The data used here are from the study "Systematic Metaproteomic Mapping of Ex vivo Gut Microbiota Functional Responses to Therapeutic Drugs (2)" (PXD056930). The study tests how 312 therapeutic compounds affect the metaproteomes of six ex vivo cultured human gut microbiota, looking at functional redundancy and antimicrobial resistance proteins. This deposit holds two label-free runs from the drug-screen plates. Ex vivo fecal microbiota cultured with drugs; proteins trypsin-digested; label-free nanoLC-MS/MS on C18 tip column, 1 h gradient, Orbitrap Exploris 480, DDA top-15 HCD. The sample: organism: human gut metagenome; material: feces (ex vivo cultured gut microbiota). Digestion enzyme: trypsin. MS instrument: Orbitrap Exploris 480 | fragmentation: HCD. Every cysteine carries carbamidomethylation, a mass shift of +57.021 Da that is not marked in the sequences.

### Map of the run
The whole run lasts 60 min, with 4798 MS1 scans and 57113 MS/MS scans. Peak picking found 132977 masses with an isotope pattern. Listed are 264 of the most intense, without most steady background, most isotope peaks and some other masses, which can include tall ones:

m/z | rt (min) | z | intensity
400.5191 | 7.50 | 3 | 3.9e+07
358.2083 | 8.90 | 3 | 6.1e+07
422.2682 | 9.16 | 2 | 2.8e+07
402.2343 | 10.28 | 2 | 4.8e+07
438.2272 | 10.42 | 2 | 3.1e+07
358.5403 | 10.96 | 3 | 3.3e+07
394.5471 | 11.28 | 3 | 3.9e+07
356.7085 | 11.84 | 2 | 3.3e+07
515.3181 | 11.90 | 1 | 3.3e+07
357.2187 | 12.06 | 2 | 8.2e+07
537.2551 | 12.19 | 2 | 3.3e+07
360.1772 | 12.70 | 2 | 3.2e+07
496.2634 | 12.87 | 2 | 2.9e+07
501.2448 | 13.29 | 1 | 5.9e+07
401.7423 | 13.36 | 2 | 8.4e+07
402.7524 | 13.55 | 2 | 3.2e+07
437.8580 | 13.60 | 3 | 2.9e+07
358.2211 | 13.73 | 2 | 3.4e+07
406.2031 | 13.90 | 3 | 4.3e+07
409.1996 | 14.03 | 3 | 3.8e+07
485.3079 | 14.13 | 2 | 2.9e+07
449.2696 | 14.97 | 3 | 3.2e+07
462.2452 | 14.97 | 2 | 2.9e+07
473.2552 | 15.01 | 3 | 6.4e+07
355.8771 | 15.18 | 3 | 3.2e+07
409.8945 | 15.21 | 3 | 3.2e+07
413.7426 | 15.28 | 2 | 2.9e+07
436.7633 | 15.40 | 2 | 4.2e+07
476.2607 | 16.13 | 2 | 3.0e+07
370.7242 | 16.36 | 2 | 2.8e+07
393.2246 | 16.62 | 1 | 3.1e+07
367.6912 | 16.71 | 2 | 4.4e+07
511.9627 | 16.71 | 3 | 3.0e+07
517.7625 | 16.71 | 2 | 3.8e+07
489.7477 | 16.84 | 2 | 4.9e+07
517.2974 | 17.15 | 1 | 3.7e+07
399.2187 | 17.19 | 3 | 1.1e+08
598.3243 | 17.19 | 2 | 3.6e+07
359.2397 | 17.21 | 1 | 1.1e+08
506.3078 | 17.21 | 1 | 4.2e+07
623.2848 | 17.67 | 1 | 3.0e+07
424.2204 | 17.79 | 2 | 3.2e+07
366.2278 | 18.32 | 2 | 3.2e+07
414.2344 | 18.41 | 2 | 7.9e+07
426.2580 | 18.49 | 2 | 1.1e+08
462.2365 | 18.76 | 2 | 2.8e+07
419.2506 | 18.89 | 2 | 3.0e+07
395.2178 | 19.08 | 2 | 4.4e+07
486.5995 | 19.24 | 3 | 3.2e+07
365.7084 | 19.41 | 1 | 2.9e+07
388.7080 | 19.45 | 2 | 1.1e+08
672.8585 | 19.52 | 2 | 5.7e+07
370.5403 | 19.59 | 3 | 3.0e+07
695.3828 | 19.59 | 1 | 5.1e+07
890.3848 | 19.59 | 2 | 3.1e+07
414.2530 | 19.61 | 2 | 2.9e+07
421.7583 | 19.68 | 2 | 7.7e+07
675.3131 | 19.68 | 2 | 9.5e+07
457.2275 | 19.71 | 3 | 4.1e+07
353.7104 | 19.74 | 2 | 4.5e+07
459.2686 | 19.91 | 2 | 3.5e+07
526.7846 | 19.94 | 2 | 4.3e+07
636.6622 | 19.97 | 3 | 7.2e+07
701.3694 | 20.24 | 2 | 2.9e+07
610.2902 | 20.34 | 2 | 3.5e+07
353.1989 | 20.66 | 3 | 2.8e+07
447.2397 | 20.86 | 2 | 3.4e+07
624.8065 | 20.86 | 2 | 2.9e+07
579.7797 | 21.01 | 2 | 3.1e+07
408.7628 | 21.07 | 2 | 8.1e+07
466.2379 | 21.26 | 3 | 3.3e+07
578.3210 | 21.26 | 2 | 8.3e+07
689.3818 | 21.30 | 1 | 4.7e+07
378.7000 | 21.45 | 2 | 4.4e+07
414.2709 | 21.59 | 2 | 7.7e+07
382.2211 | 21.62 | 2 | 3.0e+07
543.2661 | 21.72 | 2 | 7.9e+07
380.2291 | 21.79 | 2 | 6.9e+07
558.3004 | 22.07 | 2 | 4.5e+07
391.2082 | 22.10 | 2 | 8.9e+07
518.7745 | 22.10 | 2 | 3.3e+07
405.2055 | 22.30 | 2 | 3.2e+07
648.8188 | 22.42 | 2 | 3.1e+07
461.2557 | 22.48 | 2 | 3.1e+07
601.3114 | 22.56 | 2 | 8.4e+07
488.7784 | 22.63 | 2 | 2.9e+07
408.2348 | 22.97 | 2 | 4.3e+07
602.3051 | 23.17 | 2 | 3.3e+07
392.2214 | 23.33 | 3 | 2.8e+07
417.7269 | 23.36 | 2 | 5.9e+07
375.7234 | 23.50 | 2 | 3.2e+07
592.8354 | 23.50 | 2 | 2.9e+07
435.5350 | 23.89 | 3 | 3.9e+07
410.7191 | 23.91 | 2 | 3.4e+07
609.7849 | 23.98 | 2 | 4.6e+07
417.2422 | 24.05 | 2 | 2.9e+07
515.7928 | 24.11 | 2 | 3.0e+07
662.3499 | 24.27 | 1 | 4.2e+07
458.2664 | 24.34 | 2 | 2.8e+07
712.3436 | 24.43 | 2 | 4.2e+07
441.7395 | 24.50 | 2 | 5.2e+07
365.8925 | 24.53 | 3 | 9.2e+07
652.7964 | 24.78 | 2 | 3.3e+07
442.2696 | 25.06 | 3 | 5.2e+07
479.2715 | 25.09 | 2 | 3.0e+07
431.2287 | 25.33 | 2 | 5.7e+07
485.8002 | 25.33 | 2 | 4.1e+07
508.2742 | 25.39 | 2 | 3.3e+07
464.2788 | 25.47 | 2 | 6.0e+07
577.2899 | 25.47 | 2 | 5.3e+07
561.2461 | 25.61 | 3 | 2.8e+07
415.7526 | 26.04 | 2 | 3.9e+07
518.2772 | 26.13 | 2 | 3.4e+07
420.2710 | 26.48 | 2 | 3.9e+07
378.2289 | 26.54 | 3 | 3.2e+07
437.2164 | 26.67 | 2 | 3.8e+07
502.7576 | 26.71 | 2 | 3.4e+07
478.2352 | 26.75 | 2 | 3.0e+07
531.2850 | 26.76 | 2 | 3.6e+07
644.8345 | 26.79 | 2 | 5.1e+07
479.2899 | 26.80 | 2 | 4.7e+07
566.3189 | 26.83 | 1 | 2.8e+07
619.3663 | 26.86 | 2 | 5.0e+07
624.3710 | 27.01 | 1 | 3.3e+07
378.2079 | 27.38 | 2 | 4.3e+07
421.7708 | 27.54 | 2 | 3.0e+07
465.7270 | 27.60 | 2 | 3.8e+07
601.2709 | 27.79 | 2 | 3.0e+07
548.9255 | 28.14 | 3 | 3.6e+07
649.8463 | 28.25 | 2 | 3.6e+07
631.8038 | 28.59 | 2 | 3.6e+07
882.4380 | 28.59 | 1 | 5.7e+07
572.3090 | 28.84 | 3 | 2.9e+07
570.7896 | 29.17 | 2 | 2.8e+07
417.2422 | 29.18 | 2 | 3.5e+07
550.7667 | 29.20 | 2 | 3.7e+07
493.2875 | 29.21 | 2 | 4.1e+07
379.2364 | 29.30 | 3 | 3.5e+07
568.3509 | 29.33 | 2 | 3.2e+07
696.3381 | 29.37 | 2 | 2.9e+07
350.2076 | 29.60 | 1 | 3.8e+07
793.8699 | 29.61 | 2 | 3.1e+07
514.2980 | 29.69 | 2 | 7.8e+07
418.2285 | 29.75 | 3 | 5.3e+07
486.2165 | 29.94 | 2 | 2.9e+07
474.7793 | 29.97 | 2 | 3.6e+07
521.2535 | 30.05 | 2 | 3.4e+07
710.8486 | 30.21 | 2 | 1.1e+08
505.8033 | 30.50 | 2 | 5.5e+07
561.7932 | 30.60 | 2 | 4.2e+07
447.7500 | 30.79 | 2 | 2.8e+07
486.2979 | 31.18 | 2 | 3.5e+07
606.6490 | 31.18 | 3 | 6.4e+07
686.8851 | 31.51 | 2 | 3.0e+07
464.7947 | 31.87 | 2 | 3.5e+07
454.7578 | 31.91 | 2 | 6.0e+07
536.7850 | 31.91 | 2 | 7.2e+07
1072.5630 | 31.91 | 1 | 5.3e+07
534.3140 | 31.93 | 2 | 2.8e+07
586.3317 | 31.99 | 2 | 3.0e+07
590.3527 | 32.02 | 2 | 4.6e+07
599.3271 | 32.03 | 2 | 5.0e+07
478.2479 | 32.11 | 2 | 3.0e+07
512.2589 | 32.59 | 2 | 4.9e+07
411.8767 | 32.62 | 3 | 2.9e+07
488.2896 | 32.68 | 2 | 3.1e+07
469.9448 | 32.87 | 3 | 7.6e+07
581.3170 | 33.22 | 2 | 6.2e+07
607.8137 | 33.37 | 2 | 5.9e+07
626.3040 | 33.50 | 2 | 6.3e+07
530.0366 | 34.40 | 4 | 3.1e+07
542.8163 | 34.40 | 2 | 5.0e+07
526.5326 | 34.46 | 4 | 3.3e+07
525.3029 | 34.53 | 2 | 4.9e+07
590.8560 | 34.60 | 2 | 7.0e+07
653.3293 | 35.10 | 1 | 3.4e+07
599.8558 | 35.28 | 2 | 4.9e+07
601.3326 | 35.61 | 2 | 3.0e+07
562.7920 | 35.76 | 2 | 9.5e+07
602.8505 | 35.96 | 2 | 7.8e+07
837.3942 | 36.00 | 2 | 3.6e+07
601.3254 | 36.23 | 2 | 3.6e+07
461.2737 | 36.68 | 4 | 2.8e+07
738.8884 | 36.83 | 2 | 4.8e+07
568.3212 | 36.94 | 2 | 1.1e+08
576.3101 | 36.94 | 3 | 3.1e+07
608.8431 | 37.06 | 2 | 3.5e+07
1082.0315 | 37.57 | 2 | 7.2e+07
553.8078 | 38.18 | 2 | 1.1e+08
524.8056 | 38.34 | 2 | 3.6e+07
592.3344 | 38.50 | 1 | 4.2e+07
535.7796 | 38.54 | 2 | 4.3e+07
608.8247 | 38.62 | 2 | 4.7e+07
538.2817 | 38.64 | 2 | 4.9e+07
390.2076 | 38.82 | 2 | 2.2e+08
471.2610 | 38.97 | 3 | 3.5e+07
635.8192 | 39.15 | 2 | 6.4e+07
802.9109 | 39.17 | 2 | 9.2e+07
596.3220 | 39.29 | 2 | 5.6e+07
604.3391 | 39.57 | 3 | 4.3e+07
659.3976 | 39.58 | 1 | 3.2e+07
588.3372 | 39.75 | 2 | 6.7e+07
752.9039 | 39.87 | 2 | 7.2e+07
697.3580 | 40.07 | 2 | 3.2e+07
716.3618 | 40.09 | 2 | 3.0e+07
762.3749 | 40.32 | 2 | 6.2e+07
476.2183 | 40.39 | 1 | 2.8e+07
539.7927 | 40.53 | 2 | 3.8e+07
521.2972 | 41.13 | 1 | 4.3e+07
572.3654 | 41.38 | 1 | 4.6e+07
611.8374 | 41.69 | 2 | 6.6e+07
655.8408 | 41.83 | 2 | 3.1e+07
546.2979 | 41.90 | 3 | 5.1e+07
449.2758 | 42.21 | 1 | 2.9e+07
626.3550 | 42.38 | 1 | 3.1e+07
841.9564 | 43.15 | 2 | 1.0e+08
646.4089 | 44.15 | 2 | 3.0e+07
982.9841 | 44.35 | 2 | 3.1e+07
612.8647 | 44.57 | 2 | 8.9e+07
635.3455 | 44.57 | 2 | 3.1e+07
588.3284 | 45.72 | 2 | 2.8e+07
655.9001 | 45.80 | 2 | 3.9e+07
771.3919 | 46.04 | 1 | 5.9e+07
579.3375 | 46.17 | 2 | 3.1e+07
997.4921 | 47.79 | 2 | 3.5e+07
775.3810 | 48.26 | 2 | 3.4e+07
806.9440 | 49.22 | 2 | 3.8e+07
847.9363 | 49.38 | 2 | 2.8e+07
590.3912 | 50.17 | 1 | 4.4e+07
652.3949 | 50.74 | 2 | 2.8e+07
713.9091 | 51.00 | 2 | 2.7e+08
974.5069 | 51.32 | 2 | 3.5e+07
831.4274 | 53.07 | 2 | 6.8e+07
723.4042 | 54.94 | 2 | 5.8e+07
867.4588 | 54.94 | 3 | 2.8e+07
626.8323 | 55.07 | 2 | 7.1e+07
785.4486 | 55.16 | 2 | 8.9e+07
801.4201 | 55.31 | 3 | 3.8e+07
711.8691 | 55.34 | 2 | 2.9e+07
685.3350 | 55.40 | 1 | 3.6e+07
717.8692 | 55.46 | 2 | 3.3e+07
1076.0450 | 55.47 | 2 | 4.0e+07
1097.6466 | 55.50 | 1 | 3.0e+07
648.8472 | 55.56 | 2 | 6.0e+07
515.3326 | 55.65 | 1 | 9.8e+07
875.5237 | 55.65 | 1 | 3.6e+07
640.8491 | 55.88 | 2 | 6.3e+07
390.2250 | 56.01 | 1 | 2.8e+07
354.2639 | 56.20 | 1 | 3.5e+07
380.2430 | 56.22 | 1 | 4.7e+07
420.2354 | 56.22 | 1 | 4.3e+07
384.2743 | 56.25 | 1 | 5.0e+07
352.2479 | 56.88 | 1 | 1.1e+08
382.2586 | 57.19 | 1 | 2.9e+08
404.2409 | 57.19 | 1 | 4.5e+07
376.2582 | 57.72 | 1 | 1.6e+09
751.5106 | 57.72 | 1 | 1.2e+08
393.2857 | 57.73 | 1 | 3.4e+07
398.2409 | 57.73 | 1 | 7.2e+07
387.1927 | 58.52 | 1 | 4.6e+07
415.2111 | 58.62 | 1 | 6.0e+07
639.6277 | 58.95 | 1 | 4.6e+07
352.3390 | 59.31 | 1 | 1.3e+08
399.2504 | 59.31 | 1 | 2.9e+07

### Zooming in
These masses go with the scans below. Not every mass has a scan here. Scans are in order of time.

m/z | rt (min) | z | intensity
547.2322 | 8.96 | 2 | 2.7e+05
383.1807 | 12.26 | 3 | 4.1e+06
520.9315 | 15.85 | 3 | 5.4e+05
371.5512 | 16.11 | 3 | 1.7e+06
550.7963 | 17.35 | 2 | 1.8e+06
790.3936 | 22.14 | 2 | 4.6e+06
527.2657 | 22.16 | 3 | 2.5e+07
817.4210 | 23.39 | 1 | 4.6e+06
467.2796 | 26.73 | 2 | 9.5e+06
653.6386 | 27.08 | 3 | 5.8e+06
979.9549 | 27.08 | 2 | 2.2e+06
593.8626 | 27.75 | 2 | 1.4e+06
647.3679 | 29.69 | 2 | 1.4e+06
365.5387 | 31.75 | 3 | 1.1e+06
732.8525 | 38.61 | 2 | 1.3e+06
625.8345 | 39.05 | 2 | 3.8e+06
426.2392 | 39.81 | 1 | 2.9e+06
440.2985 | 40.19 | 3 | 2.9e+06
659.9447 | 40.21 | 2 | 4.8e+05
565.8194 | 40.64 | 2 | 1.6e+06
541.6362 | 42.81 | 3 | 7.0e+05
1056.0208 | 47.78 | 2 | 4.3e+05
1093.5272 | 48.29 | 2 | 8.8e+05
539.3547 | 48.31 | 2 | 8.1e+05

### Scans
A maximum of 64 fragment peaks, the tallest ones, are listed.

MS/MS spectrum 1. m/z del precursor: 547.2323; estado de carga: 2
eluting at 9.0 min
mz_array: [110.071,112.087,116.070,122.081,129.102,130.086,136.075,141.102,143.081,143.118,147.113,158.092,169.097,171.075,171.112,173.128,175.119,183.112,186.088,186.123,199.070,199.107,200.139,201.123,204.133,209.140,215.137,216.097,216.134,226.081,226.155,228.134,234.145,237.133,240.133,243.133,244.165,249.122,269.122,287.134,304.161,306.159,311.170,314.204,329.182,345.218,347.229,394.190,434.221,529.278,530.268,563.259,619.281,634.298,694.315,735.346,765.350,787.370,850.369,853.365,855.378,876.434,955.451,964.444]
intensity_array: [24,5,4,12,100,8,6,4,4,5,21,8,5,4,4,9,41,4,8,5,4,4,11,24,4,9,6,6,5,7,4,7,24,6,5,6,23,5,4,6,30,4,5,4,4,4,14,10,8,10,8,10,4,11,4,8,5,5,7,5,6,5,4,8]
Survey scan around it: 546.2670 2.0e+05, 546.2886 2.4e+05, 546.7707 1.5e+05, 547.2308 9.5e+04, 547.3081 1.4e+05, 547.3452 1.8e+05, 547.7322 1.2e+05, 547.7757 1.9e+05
Proposed peptides: {"ENDTAEQMR": 0.98}
Interpreted peaks: 175.119 = y1 +R; 306.159 = y2 +M; 434.221 = y3 +Q; 563.259 = y4 +E; 634.298 = y5 +A; 735.346 = y6 +T; 850.369 = y7 +D; 158.092 = y1-NH3; 226.081 = b2-H2O; 216.097 = a2; 112.087 = imm R-NH3

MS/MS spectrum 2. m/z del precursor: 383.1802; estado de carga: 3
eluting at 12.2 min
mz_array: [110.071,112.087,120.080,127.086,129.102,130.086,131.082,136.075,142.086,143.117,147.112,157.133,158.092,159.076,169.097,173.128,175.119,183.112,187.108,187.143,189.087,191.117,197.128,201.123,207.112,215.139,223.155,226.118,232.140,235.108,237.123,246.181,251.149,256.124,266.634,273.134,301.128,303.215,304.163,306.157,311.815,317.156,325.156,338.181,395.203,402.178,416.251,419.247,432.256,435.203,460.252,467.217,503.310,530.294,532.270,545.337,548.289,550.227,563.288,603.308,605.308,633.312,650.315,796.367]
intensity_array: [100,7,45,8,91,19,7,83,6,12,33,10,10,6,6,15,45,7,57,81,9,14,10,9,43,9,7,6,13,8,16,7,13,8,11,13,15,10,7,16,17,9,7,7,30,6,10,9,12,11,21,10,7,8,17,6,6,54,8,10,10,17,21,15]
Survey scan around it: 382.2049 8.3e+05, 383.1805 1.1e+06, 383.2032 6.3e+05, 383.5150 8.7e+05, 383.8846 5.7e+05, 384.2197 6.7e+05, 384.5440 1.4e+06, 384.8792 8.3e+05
Proposed peptides: {"DVHYTHYGR": 0.99}
Interpreted peaks: 175.119 = y1 +R; 232.140 = y2 +G; 395.203 = y3 +Y; 532.270 = y4 +H; 266.634 = y4(2+); 633.312 = y5 +T; 317.156 = y5(2+); 796.367 = y6 +Y; 467.217 = y7(2+) +H; 311.815 = y7(3+); 158.092 = y1-NH3; 187.108 = a2; 402.178 = internal HYT; 110.071 = imm H; 112.087 = imm R-NH3; 136.075 = imm Y

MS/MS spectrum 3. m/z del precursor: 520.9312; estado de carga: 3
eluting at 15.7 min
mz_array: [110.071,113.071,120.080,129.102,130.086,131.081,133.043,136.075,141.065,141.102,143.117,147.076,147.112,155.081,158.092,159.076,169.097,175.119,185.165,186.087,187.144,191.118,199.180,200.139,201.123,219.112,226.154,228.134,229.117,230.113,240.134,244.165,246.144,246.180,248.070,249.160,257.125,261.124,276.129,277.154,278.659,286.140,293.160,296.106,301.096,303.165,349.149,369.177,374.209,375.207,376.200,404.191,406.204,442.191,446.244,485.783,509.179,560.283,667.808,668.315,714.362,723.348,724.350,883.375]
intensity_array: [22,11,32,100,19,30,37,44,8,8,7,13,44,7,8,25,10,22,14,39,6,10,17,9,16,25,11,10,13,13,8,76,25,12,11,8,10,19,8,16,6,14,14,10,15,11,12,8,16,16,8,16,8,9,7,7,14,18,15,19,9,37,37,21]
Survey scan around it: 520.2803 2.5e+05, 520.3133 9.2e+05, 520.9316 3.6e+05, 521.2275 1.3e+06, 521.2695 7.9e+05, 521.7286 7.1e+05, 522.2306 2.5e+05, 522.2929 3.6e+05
Proposed peptides: no reliable match

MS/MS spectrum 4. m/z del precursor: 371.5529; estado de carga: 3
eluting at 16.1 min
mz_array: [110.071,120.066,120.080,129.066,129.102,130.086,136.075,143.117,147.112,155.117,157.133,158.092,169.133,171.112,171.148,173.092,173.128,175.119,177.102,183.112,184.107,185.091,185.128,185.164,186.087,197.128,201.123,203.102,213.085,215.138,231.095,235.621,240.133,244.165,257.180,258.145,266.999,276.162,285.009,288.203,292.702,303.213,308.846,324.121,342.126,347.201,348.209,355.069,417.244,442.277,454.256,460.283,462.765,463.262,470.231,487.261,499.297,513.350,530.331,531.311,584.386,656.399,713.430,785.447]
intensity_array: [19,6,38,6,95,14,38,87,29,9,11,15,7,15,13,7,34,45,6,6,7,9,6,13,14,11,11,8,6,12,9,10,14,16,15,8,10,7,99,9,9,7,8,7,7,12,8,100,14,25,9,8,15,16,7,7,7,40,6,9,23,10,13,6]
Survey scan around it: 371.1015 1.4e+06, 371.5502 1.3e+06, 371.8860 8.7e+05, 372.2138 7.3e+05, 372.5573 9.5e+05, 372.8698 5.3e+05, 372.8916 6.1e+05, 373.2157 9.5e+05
Proposed peptides: {"GLQTEAPLKR": 0.99}
Interpreted peaks: 175.119 = y1 +R; 303.213 = y2 +K; 513.350 = y4 +PL; 257.180 = y4(2+); 584.386 = y5 +A; 713.430 = y6 +E; 171.112 = b2 +GL; 158.092 = y1-NH3; 348.209 = y6-H2O(2+); 462.765 = y8-H2O(2+); 463.262 = y8-NH3(2+); 143.117 = a2

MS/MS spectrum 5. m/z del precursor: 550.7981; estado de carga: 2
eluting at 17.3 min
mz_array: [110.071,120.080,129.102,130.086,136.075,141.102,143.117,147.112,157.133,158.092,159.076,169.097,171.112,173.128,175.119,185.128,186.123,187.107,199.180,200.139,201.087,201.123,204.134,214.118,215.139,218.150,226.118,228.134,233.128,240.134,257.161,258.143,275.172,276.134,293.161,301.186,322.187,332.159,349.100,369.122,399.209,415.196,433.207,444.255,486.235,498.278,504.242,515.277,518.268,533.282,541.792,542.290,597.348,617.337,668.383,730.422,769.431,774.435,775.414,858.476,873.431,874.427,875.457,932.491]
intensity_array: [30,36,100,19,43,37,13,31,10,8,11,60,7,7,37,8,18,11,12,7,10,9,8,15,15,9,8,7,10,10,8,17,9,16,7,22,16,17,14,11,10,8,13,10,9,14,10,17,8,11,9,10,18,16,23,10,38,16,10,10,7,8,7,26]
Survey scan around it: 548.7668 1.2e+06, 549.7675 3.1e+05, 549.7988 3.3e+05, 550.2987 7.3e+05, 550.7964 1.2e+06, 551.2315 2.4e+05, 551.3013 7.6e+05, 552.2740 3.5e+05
Proposed peptides: {"ADIAIIATAQN": 0.40}
Interpreted peaks: 332.159 = y3 +AQN; 433.207 = y4 +T; 504.242 = y5 +A; 617.337 = y6 +I; 730.422 = y7 +I; 769.431 = b8; 415.196 = y4-H2O; 486.235 = y5-H2O; 159.076 = a2; 541.792 = precursor-H2O(2+); 542.290 = precursor-NH3(2+)

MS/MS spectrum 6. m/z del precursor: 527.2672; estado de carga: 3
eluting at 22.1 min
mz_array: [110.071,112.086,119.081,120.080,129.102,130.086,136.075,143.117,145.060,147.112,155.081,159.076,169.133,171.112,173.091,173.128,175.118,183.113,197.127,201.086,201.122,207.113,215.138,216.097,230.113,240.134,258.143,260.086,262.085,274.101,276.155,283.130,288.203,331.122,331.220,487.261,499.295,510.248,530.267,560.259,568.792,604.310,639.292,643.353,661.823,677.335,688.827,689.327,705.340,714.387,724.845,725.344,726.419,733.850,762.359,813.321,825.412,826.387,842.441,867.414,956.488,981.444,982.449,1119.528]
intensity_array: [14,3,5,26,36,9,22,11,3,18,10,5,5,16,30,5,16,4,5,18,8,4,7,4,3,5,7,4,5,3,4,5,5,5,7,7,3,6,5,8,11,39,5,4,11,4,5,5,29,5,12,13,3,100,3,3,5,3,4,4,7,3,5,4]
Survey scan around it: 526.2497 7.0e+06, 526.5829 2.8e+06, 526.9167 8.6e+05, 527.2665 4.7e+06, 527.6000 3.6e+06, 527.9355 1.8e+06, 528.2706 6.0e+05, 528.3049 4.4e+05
Proposed peptides: {"IGSDAYNQGLSE[+14.0157]RR": 0.40, "IGSDAYNQGLSER[+14.0157]R": 0.10}
Too few site-determining ions to place the modification firmly.
Interpreted peaks, taking the likeliest candidate: 175.118 = y1 +R; 331.220 = y2 +R; 487.261 = y8(2+); 568.792 = y9(2+) +Y; 604.310 = y10(2+) +A; 661.823 = y11(2+) +D; 705.340 = y12(2+) +S; 733.850 = y13(2+) +G; 171.112 = b2 +IG; 258.143 = b3 +S; 714.387 = y6-NH3; 842.441 = y7-NH3; 956.488 = y8-NH3; 724.845 = y13-H2O(2+); 240.134 = b3-H2O; 143.117 = a2; 145.060 = internal GS; 173.128 = internal LS-CO; 183.113 = internal LS-H2O; 201.122 = internal LS; 260.086 = internal GSD; 274.101 = internal SDA; 331.122 = internal GSDA; 112.086 = imm R-NH3; 136.075 = imm Y; 725.344 = y13-H2O(2+) isotope

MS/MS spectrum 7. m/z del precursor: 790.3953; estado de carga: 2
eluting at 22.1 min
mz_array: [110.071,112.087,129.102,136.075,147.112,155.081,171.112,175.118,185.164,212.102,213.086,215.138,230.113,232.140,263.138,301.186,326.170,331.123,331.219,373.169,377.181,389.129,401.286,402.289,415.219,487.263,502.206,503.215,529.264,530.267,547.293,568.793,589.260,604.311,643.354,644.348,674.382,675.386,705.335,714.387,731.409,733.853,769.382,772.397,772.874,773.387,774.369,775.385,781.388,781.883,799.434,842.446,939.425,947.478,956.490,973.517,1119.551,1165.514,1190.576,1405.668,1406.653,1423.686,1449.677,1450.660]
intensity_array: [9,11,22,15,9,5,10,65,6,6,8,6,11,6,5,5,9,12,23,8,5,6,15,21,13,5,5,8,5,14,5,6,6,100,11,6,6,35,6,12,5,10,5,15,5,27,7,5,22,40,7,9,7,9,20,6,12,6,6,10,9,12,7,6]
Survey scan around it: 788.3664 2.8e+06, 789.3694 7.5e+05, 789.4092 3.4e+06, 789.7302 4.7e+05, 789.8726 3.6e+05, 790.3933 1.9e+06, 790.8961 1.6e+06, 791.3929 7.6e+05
Proposed peptides: no confident match

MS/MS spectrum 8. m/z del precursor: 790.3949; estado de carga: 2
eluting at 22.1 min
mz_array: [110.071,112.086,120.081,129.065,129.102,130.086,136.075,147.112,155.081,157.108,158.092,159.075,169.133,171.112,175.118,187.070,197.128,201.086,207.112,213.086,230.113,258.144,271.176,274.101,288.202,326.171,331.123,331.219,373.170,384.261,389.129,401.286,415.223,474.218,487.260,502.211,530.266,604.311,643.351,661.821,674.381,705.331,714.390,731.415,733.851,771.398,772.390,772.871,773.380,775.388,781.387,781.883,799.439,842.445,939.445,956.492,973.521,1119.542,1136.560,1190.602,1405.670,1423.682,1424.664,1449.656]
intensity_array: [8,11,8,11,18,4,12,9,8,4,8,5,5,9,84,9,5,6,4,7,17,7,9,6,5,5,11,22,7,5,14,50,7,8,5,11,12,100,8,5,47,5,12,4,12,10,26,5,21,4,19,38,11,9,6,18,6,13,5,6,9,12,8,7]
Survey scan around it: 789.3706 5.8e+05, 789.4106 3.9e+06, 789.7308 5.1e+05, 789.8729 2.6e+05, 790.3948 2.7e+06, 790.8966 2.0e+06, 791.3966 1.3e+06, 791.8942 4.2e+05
Proposed peptides: no confident match

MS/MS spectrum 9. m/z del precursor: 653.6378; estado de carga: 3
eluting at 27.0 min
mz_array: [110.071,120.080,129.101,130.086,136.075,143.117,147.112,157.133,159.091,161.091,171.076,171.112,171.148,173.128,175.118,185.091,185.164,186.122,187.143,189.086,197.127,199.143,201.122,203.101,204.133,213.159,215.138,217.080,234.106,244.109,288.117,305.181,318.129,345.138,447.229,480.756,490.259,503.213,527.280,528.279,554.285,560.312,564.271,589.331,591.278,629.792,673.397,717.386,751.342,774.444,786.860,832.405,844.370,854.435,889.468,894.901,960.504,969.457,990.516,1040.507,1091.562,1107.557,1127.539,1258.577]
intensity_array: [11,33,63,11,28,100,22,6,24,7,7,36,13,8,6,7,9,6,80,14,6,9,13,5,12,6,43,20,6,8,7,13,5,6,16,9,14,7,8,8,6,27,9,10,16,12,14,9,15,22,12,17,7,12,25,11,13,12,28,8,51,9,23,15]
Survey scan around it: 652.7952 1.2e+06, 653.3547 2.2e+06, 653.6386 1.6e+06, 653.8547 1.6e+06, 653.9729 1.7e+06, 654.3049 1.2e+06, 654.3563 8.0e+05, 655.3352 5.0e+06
Proposed peptides: {"AVTDAGWMSADHQVGQTGK": 0.99}
Interpreted peaks: 147.112 = y1 +K; 204.133 = y2 +G; 305.181 = y3 +T; 490.259 = y5 +GQ; 589.331 = y6 +V; 717.386 = y7 +Q; 854.435 = y8 +H; 1040.507 = y10 +AD; 1127.539 = y11 +S; 564.271 = y11(2+); 1258.577 = y12 +M; 629.792 = y12(2+); 751.342 = y14(2+) +GW; 786.860 = y15(2+) +A; 844.370 = y16(2+) +D; 894.901 = y17(2+) +T; 171.112 = b2 +AV; 129.101 = y1-H2O; 130.086 = y1-NH3; 186.122 = y2-H2O; 143.117 = a2; 288.117 = internal TDA; 345.138 = internal TDAG; 110.071 = imm H; 159.091 = imm W
Probably mixed in: TLTTDTIIANSR (2+, m/z 653.36): 175.118 = y1; 215.138 = b2; 447.229 = y4; 560.312 = y5; 673.397 = y6; 774.444 = y7; 889.468 = y8; 990.516 = y9; 1091.562 = y10

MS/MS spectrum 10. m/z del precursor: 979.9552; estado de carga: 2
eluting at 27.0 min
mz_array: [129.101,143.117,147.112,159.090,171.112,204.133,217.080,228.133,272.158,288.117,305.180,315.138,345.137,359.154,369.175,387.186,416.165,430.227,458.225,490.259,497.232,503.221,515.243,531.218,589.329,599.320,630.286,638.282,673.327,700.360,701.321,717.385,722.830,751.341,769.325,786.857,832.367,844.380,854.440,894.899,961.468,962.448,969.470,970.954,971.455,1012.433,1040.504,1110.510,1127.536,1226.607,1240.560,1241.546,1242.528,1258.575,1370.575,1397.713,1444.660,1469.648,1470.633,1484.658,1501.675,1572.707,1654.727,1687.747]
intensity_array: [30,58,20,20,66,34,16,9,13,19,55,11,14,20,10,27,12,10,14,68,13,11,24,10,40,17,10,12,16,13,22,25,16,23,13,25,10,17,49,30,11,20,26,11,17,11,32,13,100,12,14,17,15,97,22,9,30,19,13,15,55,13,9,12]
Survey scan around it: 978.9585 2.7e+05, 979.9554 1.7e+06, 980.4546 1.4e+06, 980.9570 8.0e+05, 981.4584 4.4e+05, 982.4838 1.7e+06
Same neutral mass as scan 9, in a different charge state and at about the same time. Recurring here: that scan's y8, y10, y11, y12, y14(2+), y15(2+), y16(2+) and y17(2+).
Proposed peptides: {"AVTDAGWMSADHQVGQTGK": 0.99}
Interpreted peaks: 147.112 = y1 +K; 204.133 = y2 +G; 305.180 = y3 +T; 490.259 = y5 +GQ; 589.329 = y6 +V; 717.385 = y7 +Q; 854.440 = y8 +H; 969.470 = y9 +D; 1040.504 = y10 +A; 1127.536 = y11 +S; 1258.575 = y12 +M; 1444.660 = y13 +W; 722.830 = y13(2+); 1501.675 = y14 +G; 751.341 = y14(2+); 1572.707 = y15 +A; 786.857 = y15(2+); 1687.747 = y16 +D; 844.380 = y16(2+); 894.899 = y17(2+) +T; 171.112 = b2 +AV; 272.158 = b3 +T; 387.186 = b4 +D; 458.225 = b5 +A; 515.243 = b6 +G; 701.321 = b7 +W; 832.367 = b8 +M; 1242.528 = b12; 1370.575 = b13 +Q; 1469.648 = b14 +V; 1654.727 = b16 +GQ; 129.101 = y1-H2O; 700.360 = y7-NH3; 1110.510 = y11-NH3; 1240.560 = y12-H2O; 1241.546 = y12-NH3; 1484.658 = y14-NH3; 369.175 = b4-H2O; 497.232 = b6-H2O; 143.117 = a2; 430.227 = a5; 673.327 = a7; 970.954 = precursor-H2O(2+); 217.080 = internal TD; 228.133 = internal QV; 288.117 = internal TDA; 345.137 = internal TDAG; 159.090 = imm W; 971.455 = precursor-H2O(2+) isotope

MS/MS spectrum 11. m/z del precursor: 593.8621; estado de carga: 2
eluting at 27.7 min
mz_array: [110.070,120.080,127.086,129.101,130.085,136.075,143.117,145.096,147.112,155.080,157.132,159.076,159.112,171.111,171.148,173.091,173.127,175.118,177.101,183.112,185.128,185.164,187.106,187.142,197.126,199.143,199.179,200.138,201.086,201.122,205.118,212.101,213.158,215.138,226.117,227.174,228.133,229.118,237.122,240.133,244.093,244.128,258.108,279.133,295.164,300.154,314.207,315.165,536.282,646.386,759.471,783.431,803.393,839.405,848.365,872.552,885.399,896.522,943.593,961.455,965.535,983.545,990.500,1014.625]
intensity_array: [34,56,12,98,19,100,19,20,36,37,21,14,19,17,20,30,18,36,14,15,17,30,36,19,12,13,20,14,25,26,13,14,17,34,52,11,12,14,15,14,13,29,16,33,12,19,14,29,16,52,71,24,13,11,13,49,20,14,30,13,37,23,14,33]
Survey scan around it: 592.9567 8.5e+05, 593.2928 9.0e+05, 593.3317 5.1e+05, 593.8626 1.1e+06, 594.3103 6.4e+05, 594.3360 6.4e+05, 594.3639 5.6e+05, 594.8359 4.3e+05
Proposed peptides: {"ATAALLTEKLR": 0.30, "ATAALITEKLR": 0.30, "ATAALITEKIR": 0.30}
The sequence fits with Ile and with Leu.
Interpreted peaks, taking the likeliest candidate: 175.118 = y1 +R; 646.386 = y5; 759.471 = y6 +L; 872.552 = y7 +L; 943.593 = y8 +A; 1014.625 = y9 +A; 173.091 = b2 +AT; 244.128 = b3 +A; 315.165 = b4 +A; 155.080 = b2-H2O; 226.117 = b3-H2O; 145.096 = a2

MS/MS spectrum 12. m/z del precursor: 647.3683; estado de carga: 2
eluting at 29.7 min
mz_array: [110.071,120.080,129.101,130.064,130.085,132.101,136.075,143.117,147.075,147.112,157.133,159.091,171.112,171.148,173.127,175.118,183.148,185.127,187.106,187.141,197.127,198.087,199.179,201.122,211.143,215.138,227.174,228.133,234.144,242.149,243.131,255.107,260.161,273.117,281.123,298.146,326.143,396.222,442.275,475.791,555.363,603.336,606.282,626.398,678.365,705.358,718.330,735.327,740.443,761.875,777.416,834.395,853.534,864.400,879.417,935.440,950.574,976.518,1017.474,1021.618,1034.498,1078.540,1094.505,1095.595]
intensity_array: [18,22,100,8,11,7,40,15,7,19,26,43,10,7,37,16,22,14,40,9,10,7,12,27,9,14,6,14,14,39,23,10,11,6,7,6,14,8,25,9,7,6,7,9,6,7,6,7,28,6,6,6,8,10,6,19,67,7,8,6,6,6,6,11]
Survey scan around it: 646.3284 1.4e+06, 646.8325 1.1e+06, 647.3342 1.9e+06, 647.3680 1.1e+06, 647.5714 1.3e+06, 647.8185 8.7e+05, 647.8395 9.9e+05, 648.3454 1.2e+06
Proposed peptides: {"GGGTAPINAIPAVR": 0.99}
Interpreted peaks: 175.118 = y1 +R; 442.275 = y4 +PAV; 555.363 = y5 +I; 626.398 = y6 +A; 740.443 = y7 +N; 853.534 = y8 +I; 950.574 = y9 +P; 475.791 = y9(2+); 1021.618 = y10 +A; 273.117 = b4; 255.107 = b4-H2O; 326.143 = b5-H2O; 396.222 = internal APIN

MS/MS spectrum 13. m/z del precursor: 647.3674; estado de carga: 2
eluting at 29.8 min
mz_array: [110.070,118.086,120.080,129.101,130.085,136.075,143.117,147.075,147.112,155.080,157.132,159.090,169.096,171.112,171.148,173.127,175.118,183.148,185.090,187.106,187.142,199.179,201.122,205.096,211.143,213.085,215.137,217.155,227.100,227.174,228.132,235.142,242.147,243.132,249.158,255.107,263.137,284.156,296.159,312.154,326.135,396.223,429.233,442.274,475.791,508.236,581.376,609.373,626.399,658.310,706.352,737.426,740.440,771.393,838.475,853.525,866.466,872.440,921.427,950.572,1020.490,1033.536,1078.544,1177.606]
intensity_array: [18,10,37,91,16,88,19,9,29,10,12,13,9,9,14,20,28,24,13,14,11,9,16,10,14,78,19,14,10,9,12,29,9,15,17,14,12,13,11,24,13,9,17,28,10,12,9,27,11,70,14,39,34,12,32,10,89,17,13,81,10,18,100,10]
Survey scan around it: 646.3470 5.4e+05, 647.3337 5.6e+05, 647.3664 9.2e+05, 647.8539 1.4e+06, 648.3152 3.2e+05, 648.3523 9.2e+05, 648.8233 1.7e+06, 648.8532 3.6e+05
The same precursor as scan 12 and at about the same time. The peaks in common include scan 12's y1, y4, y6, y7, y8, y9 and y9(2+).
Proposed peptides: {"GGGTAPINAIPAVR": 0.90}
Interpreted peaks: 175.118 = y1 +R; 442.274 = y4 +PAV; 626.399 = y6 +AI; 740.440 = y7 +N; 853.525 = y8 +I; 950.572 = y9 +P; 475.791 = y9(2+); 609.373 = y6-NH3; 255.107 = b4-H2O

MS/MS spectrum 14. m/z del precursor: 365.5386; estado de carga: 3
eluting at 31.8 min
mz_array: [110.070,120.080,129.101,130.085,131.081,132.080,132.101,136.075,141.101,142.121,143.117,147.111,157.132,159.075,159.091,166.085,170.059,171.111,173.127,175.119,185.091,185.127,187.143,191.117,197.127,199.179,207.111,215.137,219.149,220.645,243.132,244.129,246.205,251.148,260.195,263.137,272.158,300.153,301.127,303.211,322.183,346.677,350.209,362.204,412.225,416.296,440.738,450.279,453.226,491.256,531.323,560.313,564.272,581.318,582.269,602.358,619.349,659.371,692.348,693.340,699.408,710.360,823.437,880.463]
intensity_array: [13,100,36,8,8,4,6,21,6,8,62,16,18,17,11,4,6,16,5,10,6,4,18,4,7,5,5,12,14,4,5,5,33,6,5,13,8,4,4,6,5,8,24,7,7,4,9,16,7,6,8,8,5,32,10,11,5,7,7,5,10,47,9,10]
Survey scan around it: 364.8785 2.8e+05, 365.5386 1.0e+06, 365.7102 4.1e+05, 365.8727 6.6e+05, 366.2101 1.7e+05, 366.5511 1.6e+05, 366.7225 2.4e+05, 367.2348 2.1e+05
Proposed peptides: {"ITGLEMFRK": 0.99}
Interpreted peaks: 147.111 = y1 +K; 303.211 = y2 +R; 450.279 = y3 +F; 581.318 = y4 +M; 710.360 = y5 +E; 823.437 = y6 +L; 412.225 = y6(2+); 880.463 = y7 +G; 440.738 = y7(2+); 491.256 = y8(2+) +T; 215.137 = b2 +IT; 272.158 = b3 +G; 129.101 = y1-H2O; 130.085 = y1-NH3; 692.348 = y5-H2O; 346.677 = y5-H2O(2+); 197.127 = b2-H2O; 187.143 = a2; 131.081 = internal TG-CO; 143.117 = internal GL-CO; 159.075 = internal TG; 171.111 = internal GL; 243.132 = internal LE; 300.153 = internal GLE; 120.080 = imm F

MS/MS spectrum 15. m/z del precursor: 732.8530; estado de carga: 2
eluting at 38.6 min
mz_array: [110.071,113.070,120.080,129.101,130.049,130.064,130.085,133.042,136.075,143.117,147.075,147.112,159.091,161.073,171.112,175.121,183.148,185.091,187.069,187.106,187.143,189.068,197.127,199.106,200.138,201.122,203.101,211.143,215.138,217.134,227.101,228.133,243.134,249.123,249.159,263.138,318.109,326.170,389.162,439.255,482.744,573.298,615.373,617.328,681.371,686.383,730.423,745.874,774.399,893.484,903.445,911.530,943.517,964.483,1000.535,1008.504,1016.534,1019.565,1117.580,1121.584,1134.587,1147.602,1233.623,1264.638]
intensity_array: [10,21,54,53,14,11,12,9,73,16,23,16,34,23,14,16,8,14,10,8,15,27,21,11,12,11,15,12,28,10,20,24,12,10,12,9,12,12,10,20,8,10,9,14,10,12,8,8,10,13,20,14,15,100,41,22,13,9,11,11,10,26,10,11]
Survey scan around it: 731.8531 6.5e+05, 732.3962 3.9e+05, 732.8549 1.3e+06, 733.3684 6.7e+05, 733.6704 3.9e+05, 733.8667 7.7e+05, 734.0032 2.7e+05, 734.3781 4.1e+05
Proposed peptides: {"GMEFGGSILRPEAT": 0.70}
Interpreted peaks: 573.298 = y5; 686.383 = y6 +L; 943.517 = y9 +GSI; 1000.535 = y10 +G; 1147.602 = y11 +F; 189.068 = b2 +GM; 318.109 = b3 +E; 161.073 = a2; 120.080 = imm F

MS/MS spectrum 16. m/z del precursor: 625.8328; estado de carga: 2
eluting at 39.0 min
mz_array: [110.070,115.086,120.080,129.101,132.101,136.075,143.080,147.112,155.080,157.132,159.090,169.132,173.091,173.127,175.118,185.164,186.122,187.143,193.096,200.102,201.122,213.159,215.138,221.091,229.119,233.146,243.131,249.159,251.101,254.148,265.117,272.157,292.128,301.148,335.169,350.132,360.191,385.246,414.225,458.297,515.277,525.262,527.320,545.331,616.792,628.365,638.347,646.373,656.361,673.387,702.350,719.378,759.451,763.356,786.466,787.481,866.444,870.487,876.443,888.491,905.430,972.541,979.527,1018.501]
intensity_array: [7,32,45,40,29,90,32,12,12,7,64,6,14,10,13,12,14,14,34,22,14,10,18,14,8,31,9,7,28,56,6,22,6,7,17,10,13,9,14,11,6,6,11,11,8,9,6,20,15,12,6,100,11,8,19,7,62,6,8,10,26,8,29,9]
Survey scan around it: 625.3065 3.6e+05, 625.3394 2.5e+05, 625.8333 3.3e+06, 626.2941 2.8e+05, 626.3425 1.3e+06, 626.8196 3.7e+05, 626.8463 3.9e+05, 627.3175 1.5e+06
Proposed peptides: {"AAGYELGKDITL": 0.99}
Interpreted peaks: 132.101 = y1 +L; 233.146 = y2 +T; 646.373 = y6; 759.451 = y7 +L; 888.491 = y8 +E; 143.080 = b2 +AA; 200.102 = b3 +G; 905.430 = b9; 1018.501 = b10 +I; 215.138 = y2-H2O; 628.365 = y6-H2O; 870.487 = y8-H2O; 115.086 = a2; 292.128 = internal AGY; 301.148 = internal GKD; 350.132 = internal GYE; 136.075 = imm Y

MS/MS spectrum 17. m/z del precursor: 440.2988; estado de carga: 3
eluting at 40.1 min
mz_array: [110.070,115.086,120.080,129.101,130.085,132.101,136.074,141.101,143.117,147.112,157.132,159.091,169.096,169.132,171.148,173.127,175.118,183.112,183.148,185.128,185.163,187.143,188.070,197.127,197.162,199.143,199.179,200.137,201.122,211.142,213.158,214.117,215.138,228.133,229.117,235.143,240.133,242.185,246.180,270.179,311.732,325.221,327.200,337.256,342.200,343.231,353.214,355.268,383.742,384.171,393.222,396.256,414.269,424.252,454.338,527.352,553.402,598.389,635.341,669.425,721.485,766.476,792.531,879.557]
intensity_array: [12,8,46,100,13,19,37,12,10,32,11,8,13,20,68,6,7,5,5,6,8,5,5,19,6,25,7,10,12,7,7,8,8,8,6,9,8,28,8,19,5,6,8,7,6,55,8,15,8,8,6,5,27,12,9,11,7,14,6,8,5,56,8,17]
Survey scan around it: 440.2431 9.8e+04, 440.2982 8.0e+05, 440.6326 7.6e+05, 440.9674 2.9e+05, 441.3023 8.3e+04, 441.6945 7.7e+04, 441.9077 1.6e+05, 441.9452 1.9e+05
Proposed peptides: {"VVLKLPAALAPVK": 0.99}
Interpreted peaks: 147.112 = y1 +K; 246.180 = y2 +V; 343.231 = y3 +P; 414.269 = y4 +A; 527.352 = y5 +L; 598.389 = y6 +A; 669.425 = y7 +A; 766.476 = y8 +P; 383.742 = y8(2+); 879.557 = y9 +L; 199.143 = b2 +VV; 553.402 = b5 +LKL; 721.485 = b7 +PA; 792.531 = b8 +A; 129.101 = y1-H2O; 130.085 = y1-NH3; 325.221 = y3-H2O; 396.256 = y4-H2O; 171.148 = a2; 240.133 = internal PAA; 327.200 = internal AALA; 353.214 = internal LPAA; 355.268 = internal LKL; 424.252 = internal PAALA; 454.338 = internal VLKL

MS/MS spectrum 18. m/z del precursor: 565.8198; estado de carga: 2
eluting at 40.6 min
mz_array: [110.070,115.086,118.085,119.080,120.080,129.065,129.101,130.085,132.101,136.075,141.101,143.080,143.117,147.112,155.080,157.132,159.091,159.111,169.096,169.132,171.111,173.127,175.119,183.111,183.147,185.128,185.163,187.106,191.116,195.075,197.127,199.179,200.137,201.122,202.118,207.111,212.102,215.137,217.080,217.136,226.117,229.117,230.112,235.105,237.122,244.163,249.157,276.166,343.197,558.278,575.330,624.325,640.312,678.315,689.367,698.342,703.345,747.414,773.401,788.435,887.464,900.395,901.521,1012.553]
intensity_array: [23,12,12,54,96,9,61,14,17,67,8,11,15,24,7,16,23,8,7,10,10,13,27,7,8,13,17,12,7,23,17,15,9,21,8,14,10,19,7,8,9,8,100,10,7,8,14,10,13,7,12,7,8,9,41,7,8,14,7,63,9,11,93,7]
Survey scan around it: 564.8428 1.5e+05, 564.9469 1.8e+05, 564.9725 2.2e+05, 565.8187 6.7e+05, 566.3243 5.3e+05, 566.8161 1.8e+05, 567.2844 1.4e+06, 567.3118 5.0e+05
Proposed peptides: {"TQIVNWLTR": 0.90}
Interpreted peaks: 175.119 = y1 +R; 276.166 = y2 +T; 575.330 = y4 +WL; 689.367 = y5 +N; 788.435 = y6 +V; 901.521 = y7 +I; 230.112 = b2 +TQ; 343.197 = b3 +I; 1012.553 = y8-NH3; 212.102 = b2-H2O; 202.118 = a2; 159.091 = imm W

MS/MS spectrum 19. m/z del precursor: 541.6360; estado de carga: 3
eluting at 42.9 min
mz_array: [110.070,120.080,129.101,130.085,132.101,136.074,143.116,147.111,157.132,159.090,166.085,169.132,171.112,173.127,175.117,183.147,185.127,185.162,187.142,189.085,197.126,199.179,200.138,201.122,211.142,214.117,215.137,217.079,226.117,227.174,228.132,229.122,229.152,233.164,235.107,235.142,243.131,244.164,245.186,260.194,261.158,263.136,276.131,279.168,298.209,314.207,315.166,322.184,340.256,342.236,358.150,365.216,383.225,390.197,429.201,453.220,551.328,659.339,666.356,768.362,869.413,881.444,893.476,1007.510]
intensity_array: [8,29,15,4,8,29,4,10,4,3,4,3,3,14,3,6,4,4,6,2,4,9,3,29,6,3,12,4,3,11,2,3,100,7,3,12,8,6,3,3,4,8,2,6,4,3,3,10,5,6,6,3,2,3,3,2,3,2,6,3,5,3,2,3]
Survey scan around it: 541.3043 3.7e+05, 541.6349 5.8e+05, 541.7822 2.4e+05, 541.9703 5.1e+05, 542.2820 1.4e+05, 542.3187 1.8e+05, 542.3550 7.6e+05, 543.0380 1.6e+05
Proposed peptides: {"LEFIINN[+0.9840]NIGIHPK": 0.50, "LEFIINNN[+0.9840]IGIHPK": 0.25}
Too few site-determining ions to place the modification firmly.
Interpreted peaks, taking the likeliest candidate: 147.111 = y1 +K; 244.164 = y2 +P; 551.328 = y5 +GIH; 893.476 = y8 +N[+0.9840]NI; 1007.510 = y9 +N; 243.131 = b2 +LE; 390.197 = b3 +F; 129.101 = y1-H2O; 130.085 = y1-NH3; 215.137 = a2; 110.070 = imm H; 120.080 = imm F

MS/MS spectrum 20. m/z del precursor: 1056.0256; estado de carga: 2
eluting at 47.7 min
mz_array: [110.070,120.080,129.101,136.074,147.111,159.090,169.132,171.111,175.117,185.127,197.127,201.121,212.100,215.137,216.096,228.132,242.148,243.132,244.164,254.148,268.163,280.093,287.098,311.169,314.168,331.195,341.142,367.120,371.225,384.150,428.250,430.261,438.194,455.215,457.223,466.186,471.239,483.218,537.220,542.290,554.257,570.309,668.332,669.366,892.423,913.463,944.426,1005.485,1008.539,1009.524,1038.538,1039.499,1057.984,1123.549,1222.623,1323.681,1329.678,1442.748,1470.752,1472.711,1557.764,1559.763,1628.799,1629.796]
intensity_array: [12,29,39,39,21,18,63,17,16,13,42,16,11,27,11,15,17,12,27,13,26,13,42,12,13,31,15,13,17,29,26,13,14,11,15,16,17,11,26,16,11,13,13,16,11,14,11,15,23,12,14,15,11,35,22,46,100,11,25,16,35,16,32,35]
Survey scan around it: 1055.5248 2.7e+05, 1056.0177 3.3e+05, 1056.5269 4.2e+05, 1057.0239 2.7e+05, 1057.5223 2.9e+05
Proposed peptides: {"DGNPVASFTVDSYNTIVSPK": 0.90}
Interpreted peaks: 147.111 = y1 +K; 244.164 = y2 +P; 331.195 = y3 +S; 430.261 = y4 +V; 1008.539 = y9; 1123.549 = y10 +D; 1222.623 = y11 +V; 1323.681 = y12 +T; 1470.752 = y13 +F; 1557.764 = y14 +S; 1628.799 = y15 +A; 287.098 = b3 +DGN; 384.150 = b4 +P; 483.218 = b5 +V; 554.257 = b6 +A; 129.101 = y1-H2O; 314.168 = y3-NH3; 367.120 = b4-NH3; 466.186 = b5-NH3; 537.220 = b6-NH3; 268.163 = internal PVA; 311.169 = internal NPV; 428.250 = internal NTIV; 120.080 = imm F; 136.074 = imm Y; 1629.796 = y15 isotope

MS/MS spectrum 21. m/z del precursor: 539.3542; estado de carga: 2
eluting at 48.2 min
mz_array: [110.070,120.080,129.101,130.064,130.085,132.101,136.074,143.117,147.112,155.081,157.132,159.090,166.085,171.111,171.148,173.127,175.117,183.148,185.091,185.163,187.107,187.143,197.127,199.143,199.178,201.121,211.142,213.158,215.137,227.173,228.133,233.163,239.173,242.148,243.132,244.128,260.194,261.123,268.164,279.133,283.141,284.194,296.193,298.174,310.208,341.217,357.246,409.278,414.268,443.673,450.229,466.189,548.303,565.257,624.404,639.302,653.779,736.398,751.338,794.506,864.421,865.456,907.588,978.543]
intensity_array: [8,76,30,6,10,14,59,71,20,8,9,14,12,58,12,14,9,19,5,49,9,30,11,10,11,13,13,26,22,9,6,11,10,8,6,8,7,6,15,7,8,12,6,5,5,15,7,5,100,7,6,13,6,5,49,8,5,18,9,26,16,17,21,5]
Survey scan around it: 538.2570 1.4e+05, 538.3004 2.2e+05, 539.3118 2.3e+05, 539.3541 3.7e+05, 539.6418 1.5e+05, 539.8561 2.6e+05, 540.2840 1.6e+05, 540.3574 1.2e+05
Proposed peptides: {"AVLGLPIPGIK": 0.95}
Interpreted peaks: 147.112 = y1 +K; 260.194 = y2 +I; 414.268 = y4 +PG; 624.404 = y6 +PI; 794.506 = y8 +GL; 907.588 = y9 +L; 171.111 = b2 +AV; 284.194 = b3 +L; 341.217 = b4 +G; 129.101 = y1-H2O; 130.085 = y1-NH3; 143.117 = a2; 268.164 = internal GLP

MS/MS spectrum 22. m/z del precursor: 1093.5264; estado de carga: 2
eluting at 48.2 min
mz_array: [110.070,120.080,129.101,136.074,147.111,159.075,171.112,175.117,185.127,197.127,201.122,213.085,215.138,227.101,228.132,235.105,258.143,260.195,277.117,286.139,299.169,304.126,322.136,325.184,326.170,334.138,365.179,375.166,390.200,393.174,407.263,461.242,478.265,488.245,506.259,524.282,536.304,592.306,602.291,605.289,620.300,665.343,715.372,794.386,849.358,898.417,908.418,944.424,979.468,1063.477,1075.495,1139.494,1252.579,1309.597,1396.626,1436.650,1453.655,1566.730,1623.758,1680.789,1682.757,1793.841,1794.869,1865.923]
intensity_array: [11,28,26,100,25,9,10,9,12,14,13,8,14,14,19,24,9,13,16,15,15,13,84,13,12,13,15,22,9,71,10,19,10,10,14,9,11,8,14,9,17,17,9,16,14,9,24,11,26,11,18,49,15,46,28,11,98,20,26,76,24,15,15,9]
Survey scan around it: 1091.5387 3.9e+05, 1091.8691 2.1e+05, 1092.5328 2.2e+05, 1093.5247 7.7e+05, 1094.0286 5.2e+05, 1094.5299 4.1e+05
Proposed peptides: {"SAYALGGLGSGICANEEEFLK": 0.99}
Interpreted peaks: 147.111 = y1 +K; 260.195 = y2 +L; 407.263 = y3 +F; 536.304 = y4 +E; 665.343 = y5 +E; 794.386 = y6 +E; 908.418 = y7 +N; 979.468 = y8 +A; 1139.494 = y9 +C; 1252.579 = y10 +I; 1309.597 = y11 +G; 1396.626 = y12 +S; 1453.655 = y13 +G; 1566.730 = y14 +L; 1623.758 = y15 +G; 1680.789 = y16 +G; 1793.841 = y17 +L; 159.075 = b2 +SA; 322.136 = b3 +Y; 393.174 = b4 +A; 506.259 = b5 +L; 620.300 = b7 +GG; 129.101 = y1-H2O; 304.126 = b3-H2O; 375.166 = b4-H2O; 488.245 = b5-H2O; 602.291 = b7-H2O; 715.372 = b8-H2O; 365.179 = a4; 478.265 = a5; 592.306 = a7; 171.112 = internal LG; 185.127 = internal AL; 228.132 = internal LGG; 235.105 = internal AY; 258.143 = internal LGS; 277.117 = internal EF; 299.169 = internal ALGG; 390.200 = internal EFL; 120.080 = imm F; 136.074 = imm Y

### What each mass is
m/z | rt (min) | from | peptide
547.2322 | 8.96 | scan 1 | ENDTAEQMR
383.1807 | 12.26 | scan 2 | DVHYTHYGR
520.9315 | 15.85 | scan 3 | unlabelled
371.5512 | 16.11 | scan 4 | GLQTEAPLKR
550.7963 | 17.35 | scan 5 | ADIAIIATAQN (only a guess)
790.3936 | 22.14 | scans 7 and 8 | unlabelled
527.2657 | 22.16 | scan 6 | IGSDAYNQGLSE[+14.0157]RR (only a guess)
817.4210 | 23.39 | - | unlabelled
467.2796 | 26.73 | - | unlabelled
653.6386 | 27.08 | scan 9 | AVTDAGWMSADHQVGQTGK
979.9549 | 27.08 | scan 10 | AVTDAGWMSADHQVGQTGK
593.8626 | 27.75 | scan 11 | ATAALLTEKLR (I or L uncertain)
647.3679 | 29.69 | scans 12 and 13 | GGGTAPINAIPAVR
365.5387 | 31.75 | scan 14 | ITGLEMFRK
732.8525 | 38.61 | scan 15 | GMEFGGSILRPEAT (uncertain)
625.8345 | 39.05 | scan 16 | AAGYELGKDITL
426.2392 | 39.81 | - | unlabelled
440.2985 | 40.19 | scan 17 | VVLKLPAALAPVK
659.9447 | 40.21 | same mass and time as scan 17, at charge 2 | VVLKLPAALAPVK
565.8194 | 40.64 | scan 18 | TQIVNWLTR
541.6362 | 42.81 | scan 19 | LEFIINN[+0.9840]NIGIHPK (uncertain)
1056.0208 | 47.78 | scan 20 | DGNPVASFTVDSYNTIVSPK
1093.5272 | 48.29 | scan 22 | SAYALGGLGSGICANEEEFLK
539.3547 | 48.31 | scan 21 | AVLGLPIPGIK